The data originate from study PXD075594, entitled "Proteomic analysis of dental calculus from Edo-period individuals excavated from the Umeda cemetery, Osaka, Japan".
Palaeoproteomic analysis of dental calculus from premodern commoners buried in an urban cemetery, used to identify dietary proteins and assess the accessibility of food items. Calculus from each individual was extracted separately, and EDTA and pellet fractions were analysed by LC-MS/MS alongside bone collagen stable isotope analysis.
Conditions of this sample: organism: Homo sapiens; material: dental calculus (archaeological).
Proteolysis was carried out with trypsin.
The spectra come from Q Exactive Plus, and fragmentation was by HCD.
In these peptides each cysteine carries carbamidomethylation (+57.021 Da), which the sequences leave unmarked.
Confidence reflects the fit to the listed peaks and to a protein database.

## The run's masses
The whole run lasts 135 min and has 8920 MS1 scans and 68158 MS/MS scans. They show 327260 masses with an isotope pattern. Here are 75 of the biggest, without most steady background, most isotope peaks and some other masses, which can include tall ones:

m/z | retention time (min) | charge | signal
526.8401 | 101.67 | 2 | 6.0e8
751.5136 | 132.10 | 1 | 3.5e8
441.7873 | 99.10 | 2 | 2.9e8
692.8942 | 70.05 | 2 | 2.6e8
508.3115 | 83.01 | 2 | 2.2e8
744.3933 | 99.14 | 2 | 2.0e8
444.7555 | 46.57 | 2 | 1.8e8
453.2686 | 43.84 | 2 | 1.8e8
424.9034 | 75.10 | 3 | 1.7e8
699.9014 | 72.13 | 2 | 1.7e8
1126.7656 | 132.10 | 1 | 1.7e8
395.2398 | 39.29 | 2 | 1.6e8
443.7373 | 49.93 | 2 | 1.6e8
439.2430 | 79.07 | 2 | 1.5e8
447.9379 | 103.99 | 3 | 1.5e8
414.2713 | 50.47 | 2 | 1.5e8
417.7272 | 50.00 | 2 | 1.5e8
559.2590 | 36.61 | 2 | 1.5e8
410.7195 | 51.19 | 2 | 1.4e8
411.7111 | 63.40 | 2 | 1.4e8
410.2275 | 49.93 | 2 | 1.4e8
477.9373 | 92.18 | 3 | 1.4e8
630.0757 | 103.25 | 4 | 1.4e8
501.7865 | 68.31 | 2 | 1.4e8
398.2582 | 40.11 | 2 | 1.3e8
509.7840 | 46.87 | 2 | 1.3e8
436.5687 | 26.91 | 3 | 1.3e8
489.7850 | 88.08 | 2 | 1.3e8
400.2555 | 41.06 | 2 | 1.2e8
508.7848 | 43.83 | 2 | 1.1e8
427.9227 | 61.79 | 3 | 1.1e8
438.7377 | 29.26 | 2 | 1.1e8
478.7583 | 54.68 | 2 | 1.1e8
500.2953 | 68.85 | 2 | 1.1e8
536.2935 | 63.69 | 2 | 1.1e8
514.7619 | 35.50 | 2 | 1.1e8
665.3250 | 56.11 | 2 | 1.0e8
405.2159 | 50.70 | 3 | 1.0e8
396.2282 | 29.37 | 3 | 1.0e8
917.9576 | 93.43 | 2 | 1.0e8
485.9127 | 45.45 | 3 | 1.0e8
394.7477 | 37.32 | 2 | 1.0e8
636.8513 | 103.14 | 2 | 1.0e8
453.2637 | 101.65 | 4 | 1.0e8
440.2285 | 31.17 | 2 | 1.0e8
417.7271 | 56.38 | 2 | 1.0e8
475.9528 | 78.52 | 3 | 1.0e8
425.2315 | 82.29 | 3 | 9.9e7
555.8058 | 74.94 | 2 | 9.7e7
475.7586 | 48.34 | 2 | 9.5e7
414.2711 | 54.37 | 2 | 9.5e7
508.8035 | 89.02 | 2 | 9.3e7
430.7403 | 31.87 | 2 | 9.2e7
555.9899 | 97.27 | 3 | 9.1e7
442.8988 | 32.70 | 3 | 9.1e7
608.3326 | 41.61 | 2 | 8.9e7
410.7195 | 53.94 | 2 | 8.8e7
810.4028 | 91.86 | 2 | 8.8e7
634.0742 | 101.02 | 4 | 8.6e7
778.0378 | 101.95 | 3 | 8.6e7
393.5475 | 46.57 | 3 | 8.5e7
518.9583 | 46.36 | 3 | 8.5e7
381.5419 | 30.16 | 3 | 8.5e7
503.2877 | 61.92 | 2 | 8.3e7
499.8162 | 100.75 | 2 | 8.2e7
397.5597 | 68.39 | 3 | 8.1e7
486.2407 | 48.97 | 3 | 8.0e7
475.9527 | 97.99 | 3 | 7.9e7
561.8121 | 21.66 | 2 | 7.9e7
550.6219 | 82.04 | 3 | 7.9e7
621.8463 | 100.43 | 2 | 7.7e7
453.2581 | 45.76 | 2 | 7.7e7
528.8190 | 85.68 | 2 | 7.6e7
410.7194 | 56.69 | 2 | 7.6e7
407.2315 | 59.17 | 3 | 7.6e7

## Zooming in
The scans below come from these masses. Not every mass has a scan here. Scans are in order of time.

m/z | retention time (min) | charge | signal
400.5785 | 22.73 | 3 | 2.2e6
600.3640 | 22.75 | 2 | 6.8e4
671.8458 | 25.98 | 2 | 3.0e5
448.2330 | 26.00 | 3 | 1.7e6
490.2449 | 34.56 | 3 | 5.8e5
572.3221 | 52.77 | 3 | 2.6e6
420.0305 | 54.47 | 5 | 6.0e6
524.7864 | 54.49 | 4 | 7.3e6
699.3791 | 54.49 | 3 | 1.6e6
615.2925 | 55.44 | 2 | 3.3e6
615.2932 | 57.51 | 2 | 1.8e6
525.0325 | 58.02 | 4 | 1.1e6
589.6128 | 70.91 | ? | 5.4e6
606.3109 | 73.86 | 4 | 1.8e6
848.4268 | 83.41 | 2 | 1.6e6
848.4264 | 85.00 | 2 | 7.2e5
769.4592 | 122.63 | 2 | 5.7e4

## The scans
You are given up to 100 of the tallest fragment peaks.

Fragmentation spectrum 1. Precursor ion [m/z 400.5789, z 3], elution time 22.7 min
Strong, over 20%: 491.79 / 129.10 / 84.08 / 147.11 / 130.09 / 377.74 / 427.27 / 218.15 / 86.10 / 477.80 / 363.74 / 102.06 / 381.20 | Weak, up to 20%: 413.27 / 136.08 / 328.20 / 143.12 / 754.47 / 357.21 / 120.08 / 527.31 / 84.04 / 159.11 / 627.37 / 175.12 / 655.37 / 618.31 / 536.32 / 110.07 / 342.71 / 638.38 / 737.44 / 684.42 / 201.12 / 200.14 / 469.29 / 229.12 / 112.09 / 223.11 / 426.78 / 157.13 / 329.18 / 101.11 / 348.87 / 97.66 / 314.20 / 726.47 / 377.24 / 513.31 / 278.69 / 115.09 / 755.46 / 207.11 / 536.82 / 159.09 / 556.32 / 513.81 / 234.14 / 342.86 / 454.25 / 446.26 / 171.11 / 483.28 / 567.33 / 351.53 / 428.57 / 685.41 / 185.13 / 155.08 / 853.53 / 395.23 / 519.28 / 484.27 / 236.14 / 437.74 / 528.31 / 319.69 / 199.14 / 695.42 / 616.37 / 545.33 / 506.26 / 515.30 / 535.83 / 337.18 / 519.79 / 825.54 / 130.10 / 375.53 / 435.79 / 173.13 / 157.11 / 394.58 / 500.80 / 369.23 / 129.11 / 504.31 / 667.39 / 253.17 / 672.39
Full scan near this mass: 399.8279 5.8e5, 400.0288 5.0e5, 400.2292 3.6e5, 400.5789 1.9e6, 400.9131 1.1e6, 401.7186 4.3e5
Interpreted peaks: 147.11 -> y1 +K, 218.15 -> y2 +A, 446.26 -> y4 +VE, 545.33 -> y5 +V, 616.37 -> y6 +A, 157.11 -> b2++ +RR, 236.14 -> b4++ +GT, 328.20 -> b6++ +IA, 754.47 -> b7 +V, 377.74 -> b7++, 427.27 -> b8++ +V, 491.79 -> b9++ +E, 527.31 -> b10++ +A, 129.10 -> y1-H2O, 130.09 -> y1-NH3, 200.14 -> y2-H2O, 201.12 -> y2-NH3, 329.18 -> y3-H2O, 513.31 -> y10-H2O++, 454.25 -> b4-NH3, 567.33 -> b5-NH3, 638.38 -> b6-NH3, 319.69 -> b6-NH3++, 737.44 -> b7-NH3, 369.23 -> b7-NH3++, 483.28 -> b9-NH3++, 726.47 -> a7, 394.58 -> prec-H2O+++, 143.12 -> internal AV-CO, 157.13 -> internal IA-CO, 171.11 -> internal AV, 185.13 -> internal IA, 199.14 -> internal VV, 229.12 -> internal VE, 84.04 -> imm E-H2O, 84.08 -> imm K-NH3, 86.10 -> imm L/I, 101.11 -> imm K, 102.06 -> imm E, 112.09 -> imm R-NH3
Best match: RRGTIAVVEAK, 99%

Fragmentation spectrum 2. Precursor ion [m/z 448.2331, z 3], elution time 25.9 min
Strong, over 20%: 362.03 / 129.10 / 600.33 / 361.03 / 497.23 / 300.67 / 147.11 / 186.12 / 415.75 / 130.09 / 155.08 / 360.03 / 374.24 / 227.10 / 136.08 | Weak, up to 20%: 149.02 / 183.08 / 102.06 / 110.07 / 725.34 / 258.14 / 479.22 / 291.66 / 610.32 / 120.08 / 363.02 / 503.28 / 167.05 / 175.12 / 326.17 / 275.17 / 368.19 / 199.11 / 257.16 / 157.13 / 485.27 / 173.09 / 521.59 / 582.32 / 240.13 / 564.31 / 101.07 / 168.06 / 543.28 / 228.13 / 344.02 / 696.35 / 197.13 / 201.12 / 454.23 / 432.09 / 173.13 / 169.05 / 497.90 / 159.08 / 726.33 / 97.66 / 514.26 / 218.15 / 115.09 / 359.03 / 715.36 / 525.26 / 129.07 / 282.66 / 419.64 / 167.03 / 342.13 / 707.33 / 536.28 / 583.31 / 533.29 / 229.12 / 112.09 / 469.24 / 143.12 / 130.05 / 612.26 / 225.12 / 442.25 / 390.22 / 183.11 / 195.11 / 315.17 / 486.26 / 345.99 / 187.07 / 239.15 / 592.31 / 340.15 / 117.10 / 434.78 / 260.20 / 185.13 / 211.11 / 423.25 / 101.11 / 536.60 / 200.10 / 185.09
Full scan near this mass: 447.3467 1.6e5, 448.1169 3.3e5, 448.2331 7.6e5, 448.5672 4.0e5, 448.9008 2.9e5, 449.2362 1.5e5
Interpreted peaks: 147.11 -> y1 +K, 275.17 -> y2 +Q, 374.24 -> y3 +V, 503.28 -> y4 +Q(+0.98), 600.33 -> y5 +P, 300.67 -> y5++, 715.36 -> y6 +D, 129.10 -> y1-H2O, 130.09 -> y1-NH3, 257.16 -> y2-H2O, 258.14 -> y2-NH3, 485.27 -> y4-H2O, 583.31 -> y5-NH3, 183.08 -> b2-H2O, 368.19 -> b4-H2O, 185.09 -> b4-NH3++, 497.23 -> b5-H2O, 610.32 -> b6-H2O, 725.34 -> b7-H2O, 726.33 -> b7-NH3, 102.06 -> a1, 173.09 -> a2, 315.17 -> internal GKE, 326.17 -> internal IDP, 342.13 -> internal DPQ(+0.98), 454.23 -> internal PQ(+0.98)VQ, 101.07 -> imm Q, 101.11 -> imm K
Best match: EAGKEIDPQ(+0.98)VQK, 99%

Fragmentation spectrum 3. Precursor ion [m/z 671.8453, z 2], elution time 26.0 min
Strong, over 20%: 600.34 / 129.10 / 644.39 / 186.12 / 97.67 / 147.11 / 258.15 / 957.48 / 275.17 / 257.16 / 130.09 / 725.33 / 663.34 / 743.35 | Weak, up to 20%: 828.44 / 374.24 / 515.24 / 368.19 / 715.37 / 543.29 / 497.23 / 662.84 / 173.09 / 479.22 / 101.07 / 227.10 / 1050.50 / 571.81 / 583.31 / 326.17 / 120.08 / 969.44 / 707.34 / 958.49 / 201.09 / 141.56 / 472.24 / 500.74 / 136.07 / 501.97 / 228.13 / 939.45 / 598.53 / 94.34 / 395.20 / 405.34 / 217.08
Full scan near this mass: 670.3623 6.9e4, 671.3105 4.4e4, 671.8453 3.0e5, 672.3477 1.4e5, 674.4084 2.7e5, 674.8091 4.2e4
The same neutral mass as scan 2, at another charge and at about the same time. Shared peaks include scan 2's y1, y2, y3, y5 and y6.
Interpreted peaks: 147.11 -> y1 +K, 275.17 -> y2 +Q, 374.24 -> y3 +V, 600.34 -> y5 +PQ(+0.98), 715.37 -> y6 +D, 828.44 -> y7 +I, 957.48 -> y8 +E, 543.29 -> y9++ +K, 571.81 -> y10++ +G, 201.09 -> b2 +EA, 515.24 -> b5 +GKE, 743.35 -> b7 +ID, 969.44 -> b9 +PQ(+0.98), 129.10 -> y1-H2O, 130.09 -> y1-NH3, 257.16 -> y2-H2O, 258.15 -> y2-NH3, 583.31 -> y5-NH3, 368.19 -> b4-H2O, 497.23 -> b5-H2O, 725.33 -> b7-H2O, 1050.50 -> b10-H2O, 173.09 -> a2, 662.84 -> prec-H2O++, 663.34 -> prec-NH3++, 186.12 -> internal GK, 227.10 -> internal PQ(+0.98), 228.13 -> internal VQ, 326.17 -> internal IDP, 101.07 -> imm Q
Best match: EAGKEIDPQ(+0.98)VQK, 95%

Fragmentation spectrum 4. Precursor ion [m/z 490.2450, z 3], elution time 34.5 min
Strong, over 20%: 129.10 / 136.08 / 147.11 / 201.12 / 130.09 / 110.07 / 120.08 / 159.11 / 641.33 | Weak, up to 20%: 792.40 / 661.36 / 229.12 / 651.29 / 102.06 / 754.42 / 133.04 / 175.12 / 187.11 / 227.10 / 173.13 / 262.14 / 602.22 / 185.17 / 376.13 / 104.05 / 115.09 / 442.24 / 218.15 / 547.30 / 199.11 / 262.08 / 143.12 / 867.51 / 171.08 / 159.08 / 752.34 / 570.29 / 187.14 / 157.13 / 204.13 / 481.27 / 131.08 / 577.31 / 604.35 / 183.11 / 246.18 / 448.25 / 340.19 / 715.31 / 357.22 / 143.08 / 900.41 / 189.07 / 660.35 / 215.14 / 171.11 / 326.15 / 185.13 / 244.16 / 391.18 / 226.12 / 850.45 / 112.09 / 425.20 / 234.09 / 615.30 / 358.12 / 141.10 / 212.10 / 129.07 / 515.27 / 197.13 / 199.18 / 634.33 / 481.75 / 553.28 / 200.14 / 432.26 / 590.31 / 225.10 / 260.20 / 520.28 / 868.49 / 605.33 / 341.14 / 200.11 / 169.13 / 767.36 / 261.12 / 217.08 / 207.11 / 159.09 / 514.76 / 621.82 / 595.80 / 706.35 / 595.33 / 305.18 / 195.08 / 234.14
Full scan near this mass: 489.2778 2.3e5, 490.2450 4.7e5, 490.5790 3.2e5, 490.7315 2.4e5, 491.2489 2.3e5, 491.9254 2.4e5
Interpreted peaks: 147.11 -> y1 +K, 218.15 -> y2 +A, 305.18 -> y3 +S, 442.24 -> y4 +H, 570.29 -> y5 +Q, 641.33 -> y6 +A, 754.42 -> y7 +I, 867.51 -> y8 +I, 547.30 -> y10++ +PE, 262.08 -> b2 +CT, 376.13 -> b3 +N, 602.22 -> b5 +PE, 715.31 -> b6 +I, 129.10 -> y1-H2O, 130.09 -> y1-NH3, 200.14 -> y2-H2O, 201.12 -> y2-NH3, 553.28 -> y5-NH3, 595.33 -> y11-H2O++, 358.12 -> b3-H2O, 133.04 -> a1, 234.09 -> a2, 340.19 -> internal PEI, 341.14 -> internal NPE, 102.06 -> imm E, 110.07 -> imm H
Best match: CTNPEIIAQHSAK, 99%

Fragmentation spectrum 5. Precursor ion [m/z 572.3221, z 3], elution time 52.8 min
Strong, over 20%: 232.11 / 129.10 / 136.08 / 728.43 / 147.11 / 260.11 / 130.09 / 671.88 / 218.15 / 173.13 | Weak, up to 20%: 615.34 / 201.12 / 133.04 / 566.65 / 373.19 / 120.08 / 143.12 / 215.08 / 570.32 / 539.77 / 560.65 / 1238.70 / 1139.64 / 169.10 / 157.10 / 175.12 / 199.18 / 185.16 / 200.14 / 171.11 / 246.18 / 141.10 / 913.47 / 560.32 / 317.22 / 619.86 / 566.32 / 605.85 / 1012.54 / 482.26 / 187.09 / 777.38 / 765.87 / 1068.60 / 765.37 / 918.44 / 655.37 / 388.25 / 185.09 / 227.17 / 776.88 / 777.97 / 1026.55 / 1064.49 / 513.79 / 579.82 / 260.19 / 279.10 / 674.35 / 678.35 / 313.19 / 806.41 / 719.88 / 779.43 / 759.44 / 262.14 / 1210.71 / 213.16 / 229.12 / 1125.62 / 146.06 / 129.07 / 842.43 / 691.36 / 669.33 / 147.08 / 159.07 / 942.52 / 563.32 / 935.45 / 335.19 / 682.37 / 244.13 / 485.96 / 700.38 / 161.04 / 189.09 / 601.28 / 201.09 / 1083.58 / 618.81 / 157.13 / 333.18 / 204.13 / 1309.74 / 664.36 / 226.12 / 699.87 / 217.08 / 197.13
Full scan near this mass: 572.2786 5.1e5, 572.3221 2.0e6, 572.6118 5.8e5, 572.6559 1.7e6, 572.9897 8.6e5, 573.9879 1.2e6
Interpreted peaks: 147.11 -> y1 +K, 218.15 -> y2 +A, 317.22 -> y3 +V, 388.25 -> y4 +A, 579.82 -> y10++, 615.34 -> y11++ +A, 671.88 -> y12++ +L, 728.43 -> y13++ +L, 485.96 -> y13+++, 260.11 -> b2 +CV, 373.19 -> b3 +L, 699.87 -> b12++, 129.10 -> y1-H2O, 130.09 -> y1-NH3, 200.14 -> y2-H2O, 201.12 -> y2-NH3, 1012.54 -> y9-H2O, 133.04 -> a1, 232.11 -> a2, 566.32 -> prec-H2O+++, 566.65 -> prec-NH3+++, 143.12 -> internal AV-CO, 171.11 -> internal AV, 185.16 -> internal VL-CO, 199.18 -> internal LL-CO, 201.09 -> internal EA, 213.16 -> internal VL, 227.17 -> internal LL, 229.12 -> internal EV, 700.38 -> b12++ iso1
Best match: CVLLAKREEVEAVAK, 99%

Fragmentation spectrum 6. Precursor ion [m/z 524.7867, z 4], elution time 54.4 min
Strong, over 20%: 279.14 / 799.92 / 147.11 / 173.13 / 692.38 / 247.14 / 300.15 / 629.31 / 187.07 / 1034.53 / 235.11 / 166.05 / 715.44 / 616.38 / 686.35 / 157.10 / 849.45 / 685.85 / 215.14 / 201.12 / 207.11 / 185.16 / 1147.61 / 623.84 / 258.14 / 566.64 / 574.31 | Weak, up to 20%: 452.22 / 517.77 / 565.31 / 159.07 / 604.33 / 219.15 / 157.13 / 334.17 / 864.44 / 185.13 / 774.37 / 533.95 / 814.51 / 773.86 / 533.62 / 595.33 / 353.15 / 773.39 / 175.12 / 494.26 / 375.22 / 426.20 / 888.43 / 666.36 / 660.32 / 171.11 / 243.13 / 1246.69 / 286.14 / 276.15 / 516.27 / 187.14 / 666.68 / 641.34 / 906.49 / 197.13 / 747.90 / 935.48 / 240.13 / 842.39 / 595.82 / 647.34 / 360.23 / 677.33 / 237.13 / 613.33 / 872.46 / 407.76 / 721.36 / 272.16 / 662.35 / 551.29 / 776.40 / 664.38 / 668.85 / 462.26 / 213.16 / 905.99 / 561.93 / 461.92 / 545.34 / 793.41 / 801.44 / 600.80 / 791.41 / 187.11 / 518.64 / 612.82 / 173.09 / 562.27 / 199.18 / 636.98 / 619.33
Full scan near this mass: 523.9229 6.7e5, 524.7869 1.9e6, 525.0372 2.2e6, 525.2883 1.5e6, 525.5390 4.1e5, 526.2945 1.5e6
Interpreted peaks: 147.11 -> y1 +K, 276.15 -> y2 +E, 375.22 -> y3 +V, 1034.53 -> y9, 517.77 -> y9++, 1147.61 -> y10 +I, 574.31 -> y10++, 1246.69 -> y11 +V, 623.84 -> y11++, 692.38 -> y12++ +H, 461.92 -> y12+++, 799.92 -> y14++ +SQ, 533.62 -> y14+++, 849.45 -> y15++ +V, 566.64 -> y15+++, 905.99 -> y16++ +L, 604.33 -> y16+++, 647.34 -> y17+++ +E, 666.36 -> y18+++ +G, 157.10 -> b2 +VG, 286.14 -> b3 +E, 565.31 -> y10-H2O++, 747.90 -> y13-NH3++, 791.41 -> y14-NH3++, 258.14 -> a3, 300.15 -> internal GEL, 353.15 -> internal SQH, 452.22 -> internal VSQH, 660.32 -> internal PRPHGD, 462.26 -> y12+++ iso1, 533.95 -> y14+++ iso1, 906.49 -> y16++ iso1
Best match: VGELVSQHVIPRPHGDVEK, 99%

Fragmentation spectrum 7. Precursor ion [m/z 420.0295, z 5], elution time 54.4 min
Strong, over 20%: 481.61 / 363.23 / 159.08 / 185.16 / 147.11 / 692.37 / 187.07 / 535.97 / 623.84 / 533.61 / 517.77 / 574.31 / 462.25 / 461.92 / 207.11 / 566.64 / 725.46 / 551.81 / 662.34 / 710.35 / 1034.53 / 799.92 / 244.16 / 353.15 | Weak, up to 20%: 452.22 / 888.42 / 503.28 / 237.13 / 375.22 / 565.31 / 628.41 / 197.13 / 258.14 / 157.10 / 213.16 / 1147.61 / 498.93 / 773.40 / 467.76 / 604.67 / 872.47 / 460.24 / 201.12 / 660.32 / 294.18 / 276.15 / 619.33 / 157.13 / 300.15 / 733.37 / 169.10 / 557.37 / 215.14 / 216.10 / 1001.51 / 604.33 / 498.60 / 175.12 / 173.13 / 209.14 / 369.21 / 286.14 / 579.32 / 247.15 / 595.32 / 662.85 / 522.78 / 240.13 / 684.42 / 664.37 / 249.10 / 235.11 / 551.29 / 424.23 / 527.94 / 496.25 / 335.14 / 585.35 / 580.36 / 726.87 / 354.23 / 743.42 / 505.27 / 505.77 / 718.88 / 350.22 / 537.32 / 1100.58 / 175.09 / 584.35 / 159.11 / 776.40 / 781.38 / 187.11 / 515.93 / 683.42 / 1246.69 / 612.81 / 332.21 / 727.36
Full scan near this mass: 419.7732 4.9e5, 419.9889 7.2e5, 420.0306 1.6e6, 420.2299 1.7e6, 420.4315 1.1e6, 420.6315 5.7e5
The same neutral mass as scan 6, at another charge and at about the same time. Recurring here: that scan's y11, y11++, y12++, y12+++, y14++, y14+++, y15+++ and y16+++.
Interpreted peaks: 147.11 -> y1 +K, 276.15 -> y2 +E, 375.22 -> y3 +V, 781.38 -> y7, 1034.53 -> y9 +PR, 517.77 -> y9++, 1147.61 -> y10 +I, 574.31 -> y10++, 1246.69 -> y11 +V, 623.84 -> y11++, 692.37 -> y12++ +H, 461.92 -> y12+++, 799.92 -> y14++ +SQ, 533.61 -> y14+++, 566.64 -> y15+++ +V, 604.33 -> y16+++ +L, 157.10 -> b2 +VG, 286.14 -> b3 +E, 460.24 -> y8-H2O++, 565.31 -> y10-H2O++, 258.14 -> a3, 300.15 -> internal GEL, 335.14 -> internal SQH-H2O, 350.22 -> internal HVI, 353.15 -> internal SQH, 452.22 -> internal VSQH, 660.32 -> internal PRPHGD, 462.25 -> y12+++ iso1, 604.67 -> y16+++ iso1
Best match: VGELVSQHVIPRPHGDVEK, 99%

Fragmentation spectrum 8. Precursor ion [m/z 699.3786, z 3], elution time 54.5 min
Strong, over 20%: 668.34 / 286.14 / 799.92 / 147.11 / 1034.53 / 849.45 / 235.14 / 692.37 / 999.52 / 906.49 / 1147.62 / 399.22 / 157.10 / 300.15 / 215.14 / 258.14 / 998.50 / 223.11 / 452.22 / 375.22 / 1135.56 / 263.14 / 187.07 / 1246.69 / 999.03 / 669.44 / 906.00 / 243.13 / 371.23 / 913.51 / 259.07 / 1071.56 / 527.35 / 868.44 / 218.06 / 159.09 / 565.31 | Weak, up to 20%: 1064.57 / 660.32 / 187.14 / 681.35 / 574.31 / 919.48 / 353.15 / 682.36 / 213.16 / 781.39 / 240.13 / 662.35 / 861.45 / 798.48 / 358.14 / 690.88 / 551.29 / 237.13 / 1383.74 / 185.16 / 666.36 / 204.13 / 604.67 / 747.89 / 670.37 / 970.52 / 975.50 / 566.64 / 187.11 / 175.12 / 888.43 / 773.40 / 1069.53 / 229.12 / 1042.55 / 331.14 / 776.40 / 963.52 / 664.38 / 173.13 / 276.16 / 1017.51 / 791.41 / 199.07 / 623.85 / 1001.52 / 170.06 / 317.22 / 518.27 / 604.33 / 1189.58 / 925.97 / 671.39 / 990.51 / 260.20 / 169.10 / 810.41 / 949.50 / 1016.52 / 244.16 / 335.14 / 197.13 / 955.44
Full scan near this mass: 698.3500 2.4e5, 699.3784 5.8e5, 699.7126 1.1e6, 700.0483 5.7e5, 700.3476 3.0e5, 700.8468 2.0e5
Same neutral mass as scan 7, in a different charge state and at about the same time. Shared peaks include scan 7's y9, y10, y10++, y11, y11++, y12++, y14++ and y16+++.
Interpreted peaks: 147.11 -> y1 +K, 276.16 -> y2 +E, 375.22 -> y3 +V, 781.39 -> y7, 1034.53 -> y9 +PR, 1147.62 -> y10 +I, 574.31 -> y10++, 1246.69 -> y11 +V, 623.85 -> y11++, 1383.74 -> y12 +H, 692.37 -> y12++, 799.92 -> y14++ +SQ, 849.45 -> y15++ +V, 906.00 -> y16++ +L, 604.33 -> y16+++, 970.52 -> y17++ +E, 999.03 -> y18++ +G, 666.36 -> y18+++, 157.10 -> b2 +VG, 286.14 -> b3 +E, 399.22 -> b4 +L, 949.50 -> b9, 861.45 -> b16++, 975.50 -> b18++ +VE, 919.48 -> y8-H2O, 1016.52 -> y9-H2O, 1017.51 -> y9-NH3, 565.31 -> y10-H2O++, 747.89 -> y13-NH3++, 791.41 -> y14-NH3++, 990.51 -> y18-NH3++, 258.14 -> a3, 371.23 -> a4, 169.10 -> internal VS-H2O, 185.16 -> internal LV-CO, 187.07 -> internal GE, 187.11 -> internal VS, 213.16 -> internal LV, 215.14 -> internal EL-CO, 229.12 -> internal VE, 237.13 -> internal HV, 243.13 -> internal EL, 300.15 -> internal GEL, 353.15 -> internal SQH, 452.22 -> internal VSQH, 660.32 -> internal PRPHGD, 604.67 -> y16+++ iso1, 906.49 -> y16++ iso1
Best match: VGELVSQHVIPRPHGDVEK, 99%

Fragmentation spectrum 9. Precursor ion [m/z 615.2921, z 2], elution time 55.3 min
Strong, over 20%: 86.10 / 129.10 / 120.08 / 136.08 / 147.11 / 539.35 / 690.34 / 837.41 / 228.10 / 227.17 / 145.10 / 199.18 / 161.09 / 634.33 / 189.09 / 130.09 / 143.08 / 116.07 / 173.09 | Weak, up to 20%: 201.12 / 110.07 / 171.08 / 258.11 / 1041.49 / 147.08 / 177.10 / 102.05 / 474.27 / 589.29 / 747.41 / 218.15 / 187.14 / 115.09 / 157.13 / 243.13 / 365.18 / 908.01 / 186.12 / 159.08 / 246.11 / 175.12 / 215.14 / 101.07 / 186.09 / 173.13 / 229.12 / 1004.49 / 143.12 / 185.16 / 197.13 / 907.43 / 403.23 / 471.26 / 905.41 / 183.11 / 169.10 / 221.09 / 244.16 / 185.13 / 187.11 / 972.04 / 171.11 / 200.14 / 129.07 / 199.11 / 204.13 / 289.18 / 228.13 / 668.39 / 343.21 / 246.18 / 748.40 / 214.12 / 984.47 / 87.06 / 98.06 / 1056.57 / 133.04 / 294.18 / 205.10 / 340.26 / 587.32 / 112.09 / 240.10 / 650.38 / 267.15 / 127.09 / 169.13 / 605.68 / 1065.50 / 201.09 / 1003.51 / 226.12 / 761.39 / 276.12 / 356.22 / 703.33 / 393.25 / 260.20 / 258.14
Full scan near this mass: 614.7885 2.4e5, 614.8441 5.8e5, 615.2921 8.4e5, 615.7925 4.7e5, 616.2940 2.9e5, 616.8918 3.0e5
Interpreted peaks: 147.11 -> y1 +K, 218.15 -> y2 +A, 289.18 -> y3 +A, 403.23 -> y4 +N, 474.27 -> y5 +A, 589.29 -> y6 +D, 690.34 -> y7 +T, 837.41 -> y8 +F, 984.47 -> y9 +F, 1041.49 -> y10 +G, 189.09 -> b2 +ST, 246.11 -> b3 +G, 129.10 -> y1-H2O, 130.09 -> y1-NH3, 200.14 -> y2-H2O, 201.12 -> y2-NH3, 171.08 -> b2-H2O, 228.10 -> b3-H2O, 161.09 -> a2, 87.06 -> imm N, 120.08 -> imm F
Best match: STGFFTDANAAK, 99%

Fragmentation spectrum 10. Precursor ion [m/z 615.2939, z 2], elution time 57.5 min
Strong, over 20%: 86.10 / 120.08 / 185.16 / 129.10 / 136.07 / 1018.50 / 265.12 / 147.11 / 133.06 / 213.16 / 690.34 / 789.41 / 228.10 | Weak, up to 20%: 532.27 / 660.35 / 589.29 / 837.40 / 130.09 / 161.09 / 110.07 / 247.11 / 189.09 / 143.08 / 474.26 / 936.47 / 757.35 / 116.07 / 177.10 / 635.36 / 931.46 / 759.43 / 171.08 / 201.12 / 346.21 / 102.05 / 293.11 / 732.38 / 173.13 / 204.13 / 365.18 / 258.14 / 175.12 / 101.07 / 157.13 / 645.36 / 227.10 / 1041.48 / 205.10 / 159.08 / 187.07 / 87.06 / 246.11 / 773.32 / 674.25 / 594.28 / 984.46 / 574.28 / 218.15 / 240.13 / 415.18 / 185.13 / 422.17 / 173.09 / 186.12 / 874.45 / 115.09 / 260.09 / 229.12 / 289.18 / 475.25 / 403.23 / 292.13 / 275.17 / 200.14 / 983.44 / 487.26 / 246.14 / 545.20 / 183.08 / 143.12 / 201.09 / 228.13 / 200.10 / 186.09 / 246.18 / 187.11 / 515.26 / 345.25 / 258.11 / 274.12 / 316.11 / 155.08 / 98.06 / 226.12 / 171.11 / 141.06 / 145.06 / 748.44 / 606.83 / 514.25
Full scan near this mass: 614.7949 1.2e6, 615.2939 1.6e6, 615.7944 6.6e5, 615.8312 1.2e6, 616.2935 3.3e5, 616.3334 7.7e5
Same precursor as scan 9, but 2 min later. The peaks in common include scan 9's y3, y4, y5, y6, y7, y8, y9 and y10.
Interpreted peaks: 147.11 -> y1 +K, 218.15 -> y2 +A, 289.18 -> y3 +A, 403.23 -> y4 +N, 474.26 -> y5 +A, 589.29 -> y6 +D, 690.34 -> y7 +T, 837.40 -> y8 +F, 984.46 -> y9 +F, 1041.48 -> y10 +G, 189.09 -> b2 +ST, 246.11 -> b3 +G, 129.10 -> y1-H2O, 130.09 -> y1-NH3, 200.14 -> y2-H2O, 201.12 -> y2-NH3, 171.08 -> b2-H2O, 228.10 -> b3-H2O, 161.09 -> a2, 87.06 -> imm N, 120.08 -> imm F
Best match: STGFFTDANAAK, 99%

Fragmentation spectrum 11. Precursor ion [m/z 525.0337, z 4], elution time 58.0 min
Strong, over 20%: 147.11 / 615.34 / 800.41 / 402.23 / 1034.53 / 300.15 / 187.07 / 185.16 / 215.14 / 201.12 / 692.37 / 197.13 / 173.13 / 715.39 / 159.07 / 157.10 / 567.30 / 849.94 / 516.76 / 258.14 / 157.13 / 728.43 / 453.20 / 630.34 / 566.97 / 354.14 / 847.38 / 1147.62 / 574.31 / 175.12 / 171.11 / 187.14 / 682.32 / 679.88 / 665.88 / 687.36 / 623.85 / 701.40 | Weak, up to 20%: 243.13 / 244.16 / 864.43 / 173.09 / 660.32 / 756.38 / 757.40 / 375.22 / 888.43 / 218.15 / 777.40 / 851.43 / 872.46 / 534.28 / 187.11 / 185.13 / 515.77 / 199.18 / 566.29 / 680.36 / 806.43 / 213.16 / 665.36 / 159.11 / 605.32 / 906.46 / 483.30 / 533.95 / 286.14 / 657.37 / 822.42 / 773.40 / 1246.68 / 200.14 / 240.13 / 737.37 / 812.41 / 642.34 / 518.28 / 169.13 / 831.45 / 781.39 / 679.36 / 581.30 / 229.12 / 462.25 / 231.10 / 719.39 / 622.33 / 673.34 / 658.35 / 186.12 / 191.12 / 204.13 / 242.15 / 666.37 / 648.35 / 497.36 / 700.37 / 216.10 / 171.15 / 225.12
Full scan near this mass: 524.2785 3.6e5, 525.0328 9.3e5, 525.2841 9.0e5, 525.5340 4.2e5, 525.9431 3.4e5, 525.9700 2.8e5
Against scan 6, the neutral mass is about 0.99 Da heavier. Recurring here: that scan's y1, y3, y9, y10, y10++, y11, y11++ and y12++. Moved by the same mass, divided by the ion's charge: that scan's y14++ to 800.41, y14+++ to 533.95, y15++ to 849.94, y15+++ to 566.97.
Interpreted peaks: 147.11 -> y1 +K, 375.22 -> y3 +VE, 781.39 -> y7, 1034.53 -> y9 +PR, 1147.62 -> y10 +I, 574.31 -> y10++, 1246.68 -> y11 +V, 623.85 -> y11++, 692.37 -> y12++ +H, 800.41 -> y14++ +SQ(+0.98), 533.95 -> y14+++, 849.94 -> y15++ +V, 566.97 -> y15+++, 157.10 -> b2 +VG, 286.14 -> b3 +E, 851.43 -> b8, 258.14 -> a3, 300.15 -> internal GEL, 354.14 -> internal SQ(+0.98)H, 453.20 -> internal VSQ(+0.98)H, 660.32 -> internal PRPHGD, 534.28 -> y14+++ iso1, 567.30 -> y15+++ iso1
Best match: VGELVSQ(+0.98)HVIPRPHGDVEK, 95%

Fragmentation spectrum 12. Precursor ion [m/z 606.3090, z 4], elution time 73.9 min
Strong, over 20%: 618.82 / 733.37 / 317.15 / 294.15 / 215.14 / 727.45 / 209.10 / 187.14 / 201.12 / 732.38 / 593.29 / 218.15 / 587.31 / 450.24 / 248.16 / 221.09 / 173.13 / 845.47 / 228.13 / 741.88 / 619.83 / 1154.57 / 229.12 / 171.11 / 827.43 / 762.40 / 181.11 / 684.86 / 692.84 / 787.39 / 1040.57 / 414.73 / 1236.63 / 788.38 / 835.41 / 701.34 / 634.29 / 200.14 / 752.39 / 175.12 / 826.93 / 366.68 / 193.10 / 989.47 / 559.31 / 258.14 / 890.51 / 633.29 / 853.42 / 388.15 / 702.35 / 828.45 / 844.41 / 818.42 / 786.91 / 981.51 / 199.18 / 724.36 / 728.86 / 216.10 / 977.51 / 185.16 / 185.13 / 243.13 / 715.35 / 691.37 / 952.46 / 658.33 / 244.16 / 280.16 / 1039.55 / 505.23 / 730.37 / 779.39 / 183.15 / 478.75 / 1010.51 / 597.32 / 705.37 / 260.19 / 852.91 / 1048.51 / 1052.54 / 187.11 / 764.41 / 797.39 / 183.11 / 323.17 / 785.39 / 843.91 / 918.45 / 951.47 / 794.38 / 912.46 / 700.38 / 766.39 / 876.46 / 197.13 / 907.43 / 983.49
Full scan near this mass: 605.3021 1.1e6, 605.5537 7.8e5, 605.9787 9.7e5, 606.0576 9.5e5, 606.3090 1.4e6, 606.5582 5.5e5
Interpreted peaks: 248.16 -> y2 +TK, 981.51 -> y8, 1052.54 -> y9 +A, 1236.63 -> y11 +PS, 618.82 -> y11++, 733.37 -> y14++ +GGD, 797.39 -> y15++ +Q, 209.10 -> b2 +HA, 450.24 -> b5 +AIG, 587.31 -> b6 +H, 294.15 -> b6++, 700.38 -> b7 +L, 828.45 -> b8 +Q, 414.73 -> b8++, 478.75 -> b9++ +Q, 593.29 -> b12++ +GGD, 794.38 -> b16++, 724.36 -> y14-H2O++, 788.38 -> y15-H2O++, 852.91 -> y16-NH3++, 785.39 -> b16-H2O++, 181.11 -> a2, 559.31 -> a6
Best match: HAAIGHLQQGGDPSAFDRIMATK via the M+1 peak, 99%

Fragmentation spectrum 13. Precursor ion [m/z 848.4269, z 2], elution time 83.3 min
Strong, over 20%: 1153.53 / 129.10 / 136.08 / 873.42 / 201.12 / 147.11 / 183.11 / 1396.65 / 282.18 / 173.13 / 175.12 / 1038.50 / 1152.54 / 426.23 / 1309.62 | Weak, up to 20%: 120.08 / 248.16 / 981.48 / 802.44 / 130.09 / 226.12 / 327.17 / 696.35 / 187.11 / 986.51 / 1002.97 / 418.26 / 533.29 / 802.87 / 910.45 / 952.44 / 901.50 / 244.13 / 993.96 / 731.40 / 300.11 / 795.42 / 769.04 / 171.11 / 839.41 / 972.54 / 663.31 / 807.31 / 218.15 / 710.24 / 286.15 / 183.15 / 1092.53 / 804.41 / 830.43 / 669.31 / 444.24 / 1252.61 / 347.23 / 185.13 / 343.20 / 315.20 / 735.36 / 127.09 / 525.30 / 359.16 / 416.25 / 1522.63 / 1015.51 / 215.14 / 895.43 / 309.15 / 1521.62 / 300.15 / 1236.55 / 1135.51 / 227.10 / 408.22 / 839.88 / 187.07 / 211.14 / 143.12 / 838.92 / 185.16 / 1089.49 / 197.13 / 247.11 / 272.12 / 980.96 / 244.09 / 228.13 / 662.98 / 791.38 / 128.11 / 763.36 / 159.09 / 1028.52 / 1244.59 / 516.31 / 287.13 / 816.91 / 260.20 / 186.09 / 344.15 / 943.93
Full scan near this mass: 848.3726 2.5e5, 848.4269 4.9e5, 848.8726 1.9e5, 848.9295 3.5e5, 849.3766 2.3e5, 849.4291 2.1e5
Interpreted peaks: 147.11 -> y1 +K, 248.16 -> y2 +T, 347.23 -> y3 +V, 418.26 -> y4 +A, 533.29 -> y5 +D, 696.35 -> y6 +Y, 795.42 -> y7 +V, 910.45 -> y8 +D, 981.48 -> y9 +A, 1038.50 -> y10 +G, 1153.53 -> y11 +D, 1252.61 -> y12 +V, 1309.62 -> y13 +G, 1396.65 -> y14 +S, 201.12 -> b2 +VT, 444.24 -> b5 +VSG, 129.10 -> y1-H2O, 130.09 -> y1-NH3, 1135.51 -> y11-H2O, 183.11 -> b2-H2O, 282.18 -> b3-H2O, 426.23 -> b5-H2O, 525.30 -> b6-H2O, 173.13 -> a2, 416.25 -> a5, 143.12 -> internal AV-CO, 171.11 -> internal AV, 187.07 -> internal AD, 187.11 -> internal VS, 226.12 -> internal VSG-H2O, 244.09 -> internal DGA, 244.13 -> internal VSG, 272.12 -> internal GVD, 343.20 -> internal VSGV, 359.16 -> internal SGVD, 136.08 -> imm Y
Best match: VTVSGVDGADVYDAVTK, 99%

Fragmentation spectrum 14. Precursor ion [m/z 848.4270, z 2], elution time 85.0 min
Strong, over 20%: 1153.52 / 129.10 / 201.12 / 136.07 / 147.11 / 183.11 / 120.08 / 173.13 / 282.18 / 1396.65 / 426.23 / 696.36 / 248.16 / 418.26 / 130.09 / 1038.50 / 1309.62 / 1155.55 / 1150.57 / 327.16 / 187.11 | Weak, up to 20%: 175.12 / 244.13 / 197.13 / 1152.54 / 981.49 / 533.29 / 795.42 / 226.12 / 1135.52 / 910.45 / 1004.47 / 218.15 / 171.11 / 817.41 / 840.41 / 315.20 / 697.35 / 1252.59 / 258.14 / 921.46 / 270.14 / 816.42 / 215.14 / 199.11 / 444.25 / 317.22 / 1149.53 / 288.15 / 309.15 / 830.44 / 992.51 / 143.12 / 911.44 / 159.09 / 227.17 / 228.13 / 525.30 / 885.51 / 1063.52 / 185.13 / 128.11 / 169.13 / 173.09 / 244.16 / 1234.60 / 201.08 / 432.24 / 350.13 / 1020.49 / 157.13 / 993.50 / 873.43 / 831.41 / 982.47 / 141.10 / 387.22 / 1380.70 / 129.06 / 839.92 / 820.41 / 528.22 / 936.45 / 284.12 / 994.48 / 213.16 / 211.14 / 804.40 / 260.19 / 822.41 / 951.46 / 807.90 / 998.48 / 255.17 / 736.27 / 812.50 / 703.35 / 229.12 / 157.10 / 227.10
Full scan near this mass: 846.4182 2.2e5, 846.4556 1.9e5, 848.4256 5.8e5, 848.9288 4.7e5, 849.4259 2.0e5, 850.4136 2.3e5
The same precursor as scan 13, but 2 min later. Shared peaks include that scan's y7, y8, y9, y10, y11, y12, y13 and y14.
Interpreted peaks: 147.11 -> y1 +K, 248.16 -> y2 +T, 418.26 -> y4 +AV, 533.29 -> y5 +D, 696.36 -> y6 +Y, 795.42 -> y7 +V, 910.45 -> y8 +D, 981.49 -> y9 +A, 1038.50 -> y10 +G, 1153.52 -> y11 +D, 1252.59 -> y12 +V, 1309.62 -> y13 +G, 1396.65 -> y14 +S, 201.12 -> b2 +VT, 387.22 -> b4 +VS, 444.25 -> b5 +G, 129.10 -> y1-H2O, 130.09 -> y1-NH3, 1020.49 -> y10-H2O, 1135.52 -> y11-H2O, 1234.60 -> y12-H2O, 183.11 -> b2-H2O, 282.18 -> b3-H2O, 426.23 -> b5-H2O, 525.30 -> b6-H2O, 697.35 -> b8-H2O, 982.47 -> b11-H2O, 173.13 -> a2, 839.92 -> prec-NH3++, 129.06 -> internal GA, 143.12 -> internal AV-CO, 157.10 -> internal GV, 171.11 -> internal AV, 187.11 -> internal VS, 226.12 -> internal VSG-H2O, 244.13 -> internal VSG, 270.14 -> internal TVS-H2O, 288.15 -> internal TVS, 350.13 -> internal YDA, 136.07 -> imm Y
Best match: VTVSGVDGADVYDAVTK, 99%

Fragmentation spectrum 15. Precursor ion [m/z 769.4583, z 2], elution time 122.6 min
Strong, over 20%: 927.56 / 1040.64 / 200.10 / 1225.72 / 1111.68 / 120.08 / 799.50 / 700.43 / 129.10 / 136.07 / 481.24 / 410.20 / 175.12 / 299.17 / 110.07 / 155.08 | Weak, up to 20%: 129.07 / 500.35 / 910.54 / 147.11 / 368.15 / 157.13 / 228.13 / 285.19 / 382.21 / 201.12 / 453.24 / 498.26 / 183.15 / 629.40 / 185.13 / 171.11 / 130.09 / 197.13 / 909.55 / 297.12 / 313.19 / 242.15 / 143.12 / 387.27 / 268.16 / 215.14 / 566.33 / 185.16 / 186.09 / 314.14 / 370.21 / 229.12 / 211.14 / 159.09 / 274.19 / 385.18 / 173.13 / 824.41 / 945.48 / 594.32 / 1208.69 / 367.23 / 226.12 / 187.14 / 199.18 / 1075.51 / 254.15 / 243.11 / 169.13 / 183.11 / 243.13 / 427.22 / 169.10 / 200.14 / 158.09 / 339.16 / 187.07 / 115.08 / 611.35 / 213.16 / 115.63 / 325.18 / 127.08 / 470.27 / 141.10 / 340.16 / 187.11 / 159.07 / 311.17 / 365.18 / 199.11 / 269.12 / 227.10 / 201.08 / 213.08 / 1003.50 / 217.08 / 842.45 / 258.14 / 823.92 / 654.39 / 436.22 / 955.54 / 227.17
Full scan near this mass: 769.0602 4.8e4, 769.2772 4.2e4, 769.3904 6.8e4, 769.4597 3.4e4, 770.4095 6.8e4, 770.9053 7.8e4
Interpreted peaks: 175.12 -> y1 +R, 274.19 -> y2 +V, 387.27 -> y3 +L, 500.35 -> y4 +L, 629.40 -> y5 +E, 700.43 -> y6 +A, 799.50 -> y7 +V, 927.56 -> y8 +Q, 1040.64 -> y9 +I, 1111.68 -> y10 +A, 1225.72 -> y11 +N, 129.07 -> b2 +GA, 200.10 -> b3 +A, 313.19 -> b4 +L, 427.22 -> b5 +N, 498.26 -> b6 +A, 611.35 -> b7 +I, 158.09 -> y1-NH3, 909.55 -> y8-H2O, 910.54 -> y8-NH3, 1208.69 -> y11-NH3, 410.20 -> b5-NH3, 481.24 -> b6-NH3, 594.32 -> b7-NH3, 285.19 -> a4, 470.27 -> a6, 143.12 -> internal VA-CO, 157.13 -> internal AL-CO, 171.11 -> internal VA, 185.13 -> internal AL, 185.16 -> internal LV-CO, 186.09 -> internal NA, 199.18 -> internal LL-CO, 200.14 -> internal LN-CO, 201.08 -> internal AE, 213.16 -> internal LV, 215.14 -> internal EL-CO, 227.17 -> internal LL, 228.13 -> internal LN, 242.15 -> internal IQ, 243.13 -> internal EL, 299.17 -> internal ALN, 370.21 -> internal AALN
Best match: GAALNAIQVAELLVR, 99%

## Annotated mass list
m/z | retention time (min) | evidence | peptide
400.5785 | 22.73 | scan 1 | RRGTIAVVEAK
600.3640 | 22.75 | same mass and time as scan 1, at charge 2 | RRGTIAVVEAK
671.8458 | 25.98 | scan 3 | EAGKEIDPQ(+0.98)VQK
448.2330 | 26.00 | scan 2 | EAGKEIDPQ(+0.98)VQK
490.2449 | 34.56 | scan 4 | CTNPEIIAQHSAK
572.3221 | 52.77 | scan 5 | CVLLAKREEVEAVAK
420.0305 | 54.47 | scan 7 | VGELVSQHVIPRPHGDVEK
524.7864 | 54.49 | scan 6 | VGELVSQHVIPRPHGDVEK
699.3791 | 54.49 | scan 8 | VGELVSQHVIPRPHGDVEK
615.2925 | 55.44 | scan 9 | STGFFTDANAAK
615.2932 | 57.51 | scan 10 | STGFFTDANAAK
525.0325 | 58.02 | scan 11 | VGELVSQ(+0.98)HVIPRPHGDVEK
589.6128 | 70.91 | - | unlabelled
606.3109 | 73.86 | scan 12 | HAAIGHLQQGGDPSAFDRIMATK via the M+1 peak
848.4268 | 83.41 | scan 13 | VTVSGVDGADVYDAVTK
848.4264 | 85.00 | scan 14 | VTVSGVDGADVYDAVTK
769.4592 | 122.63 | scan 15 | GAALNAIQVAELLVR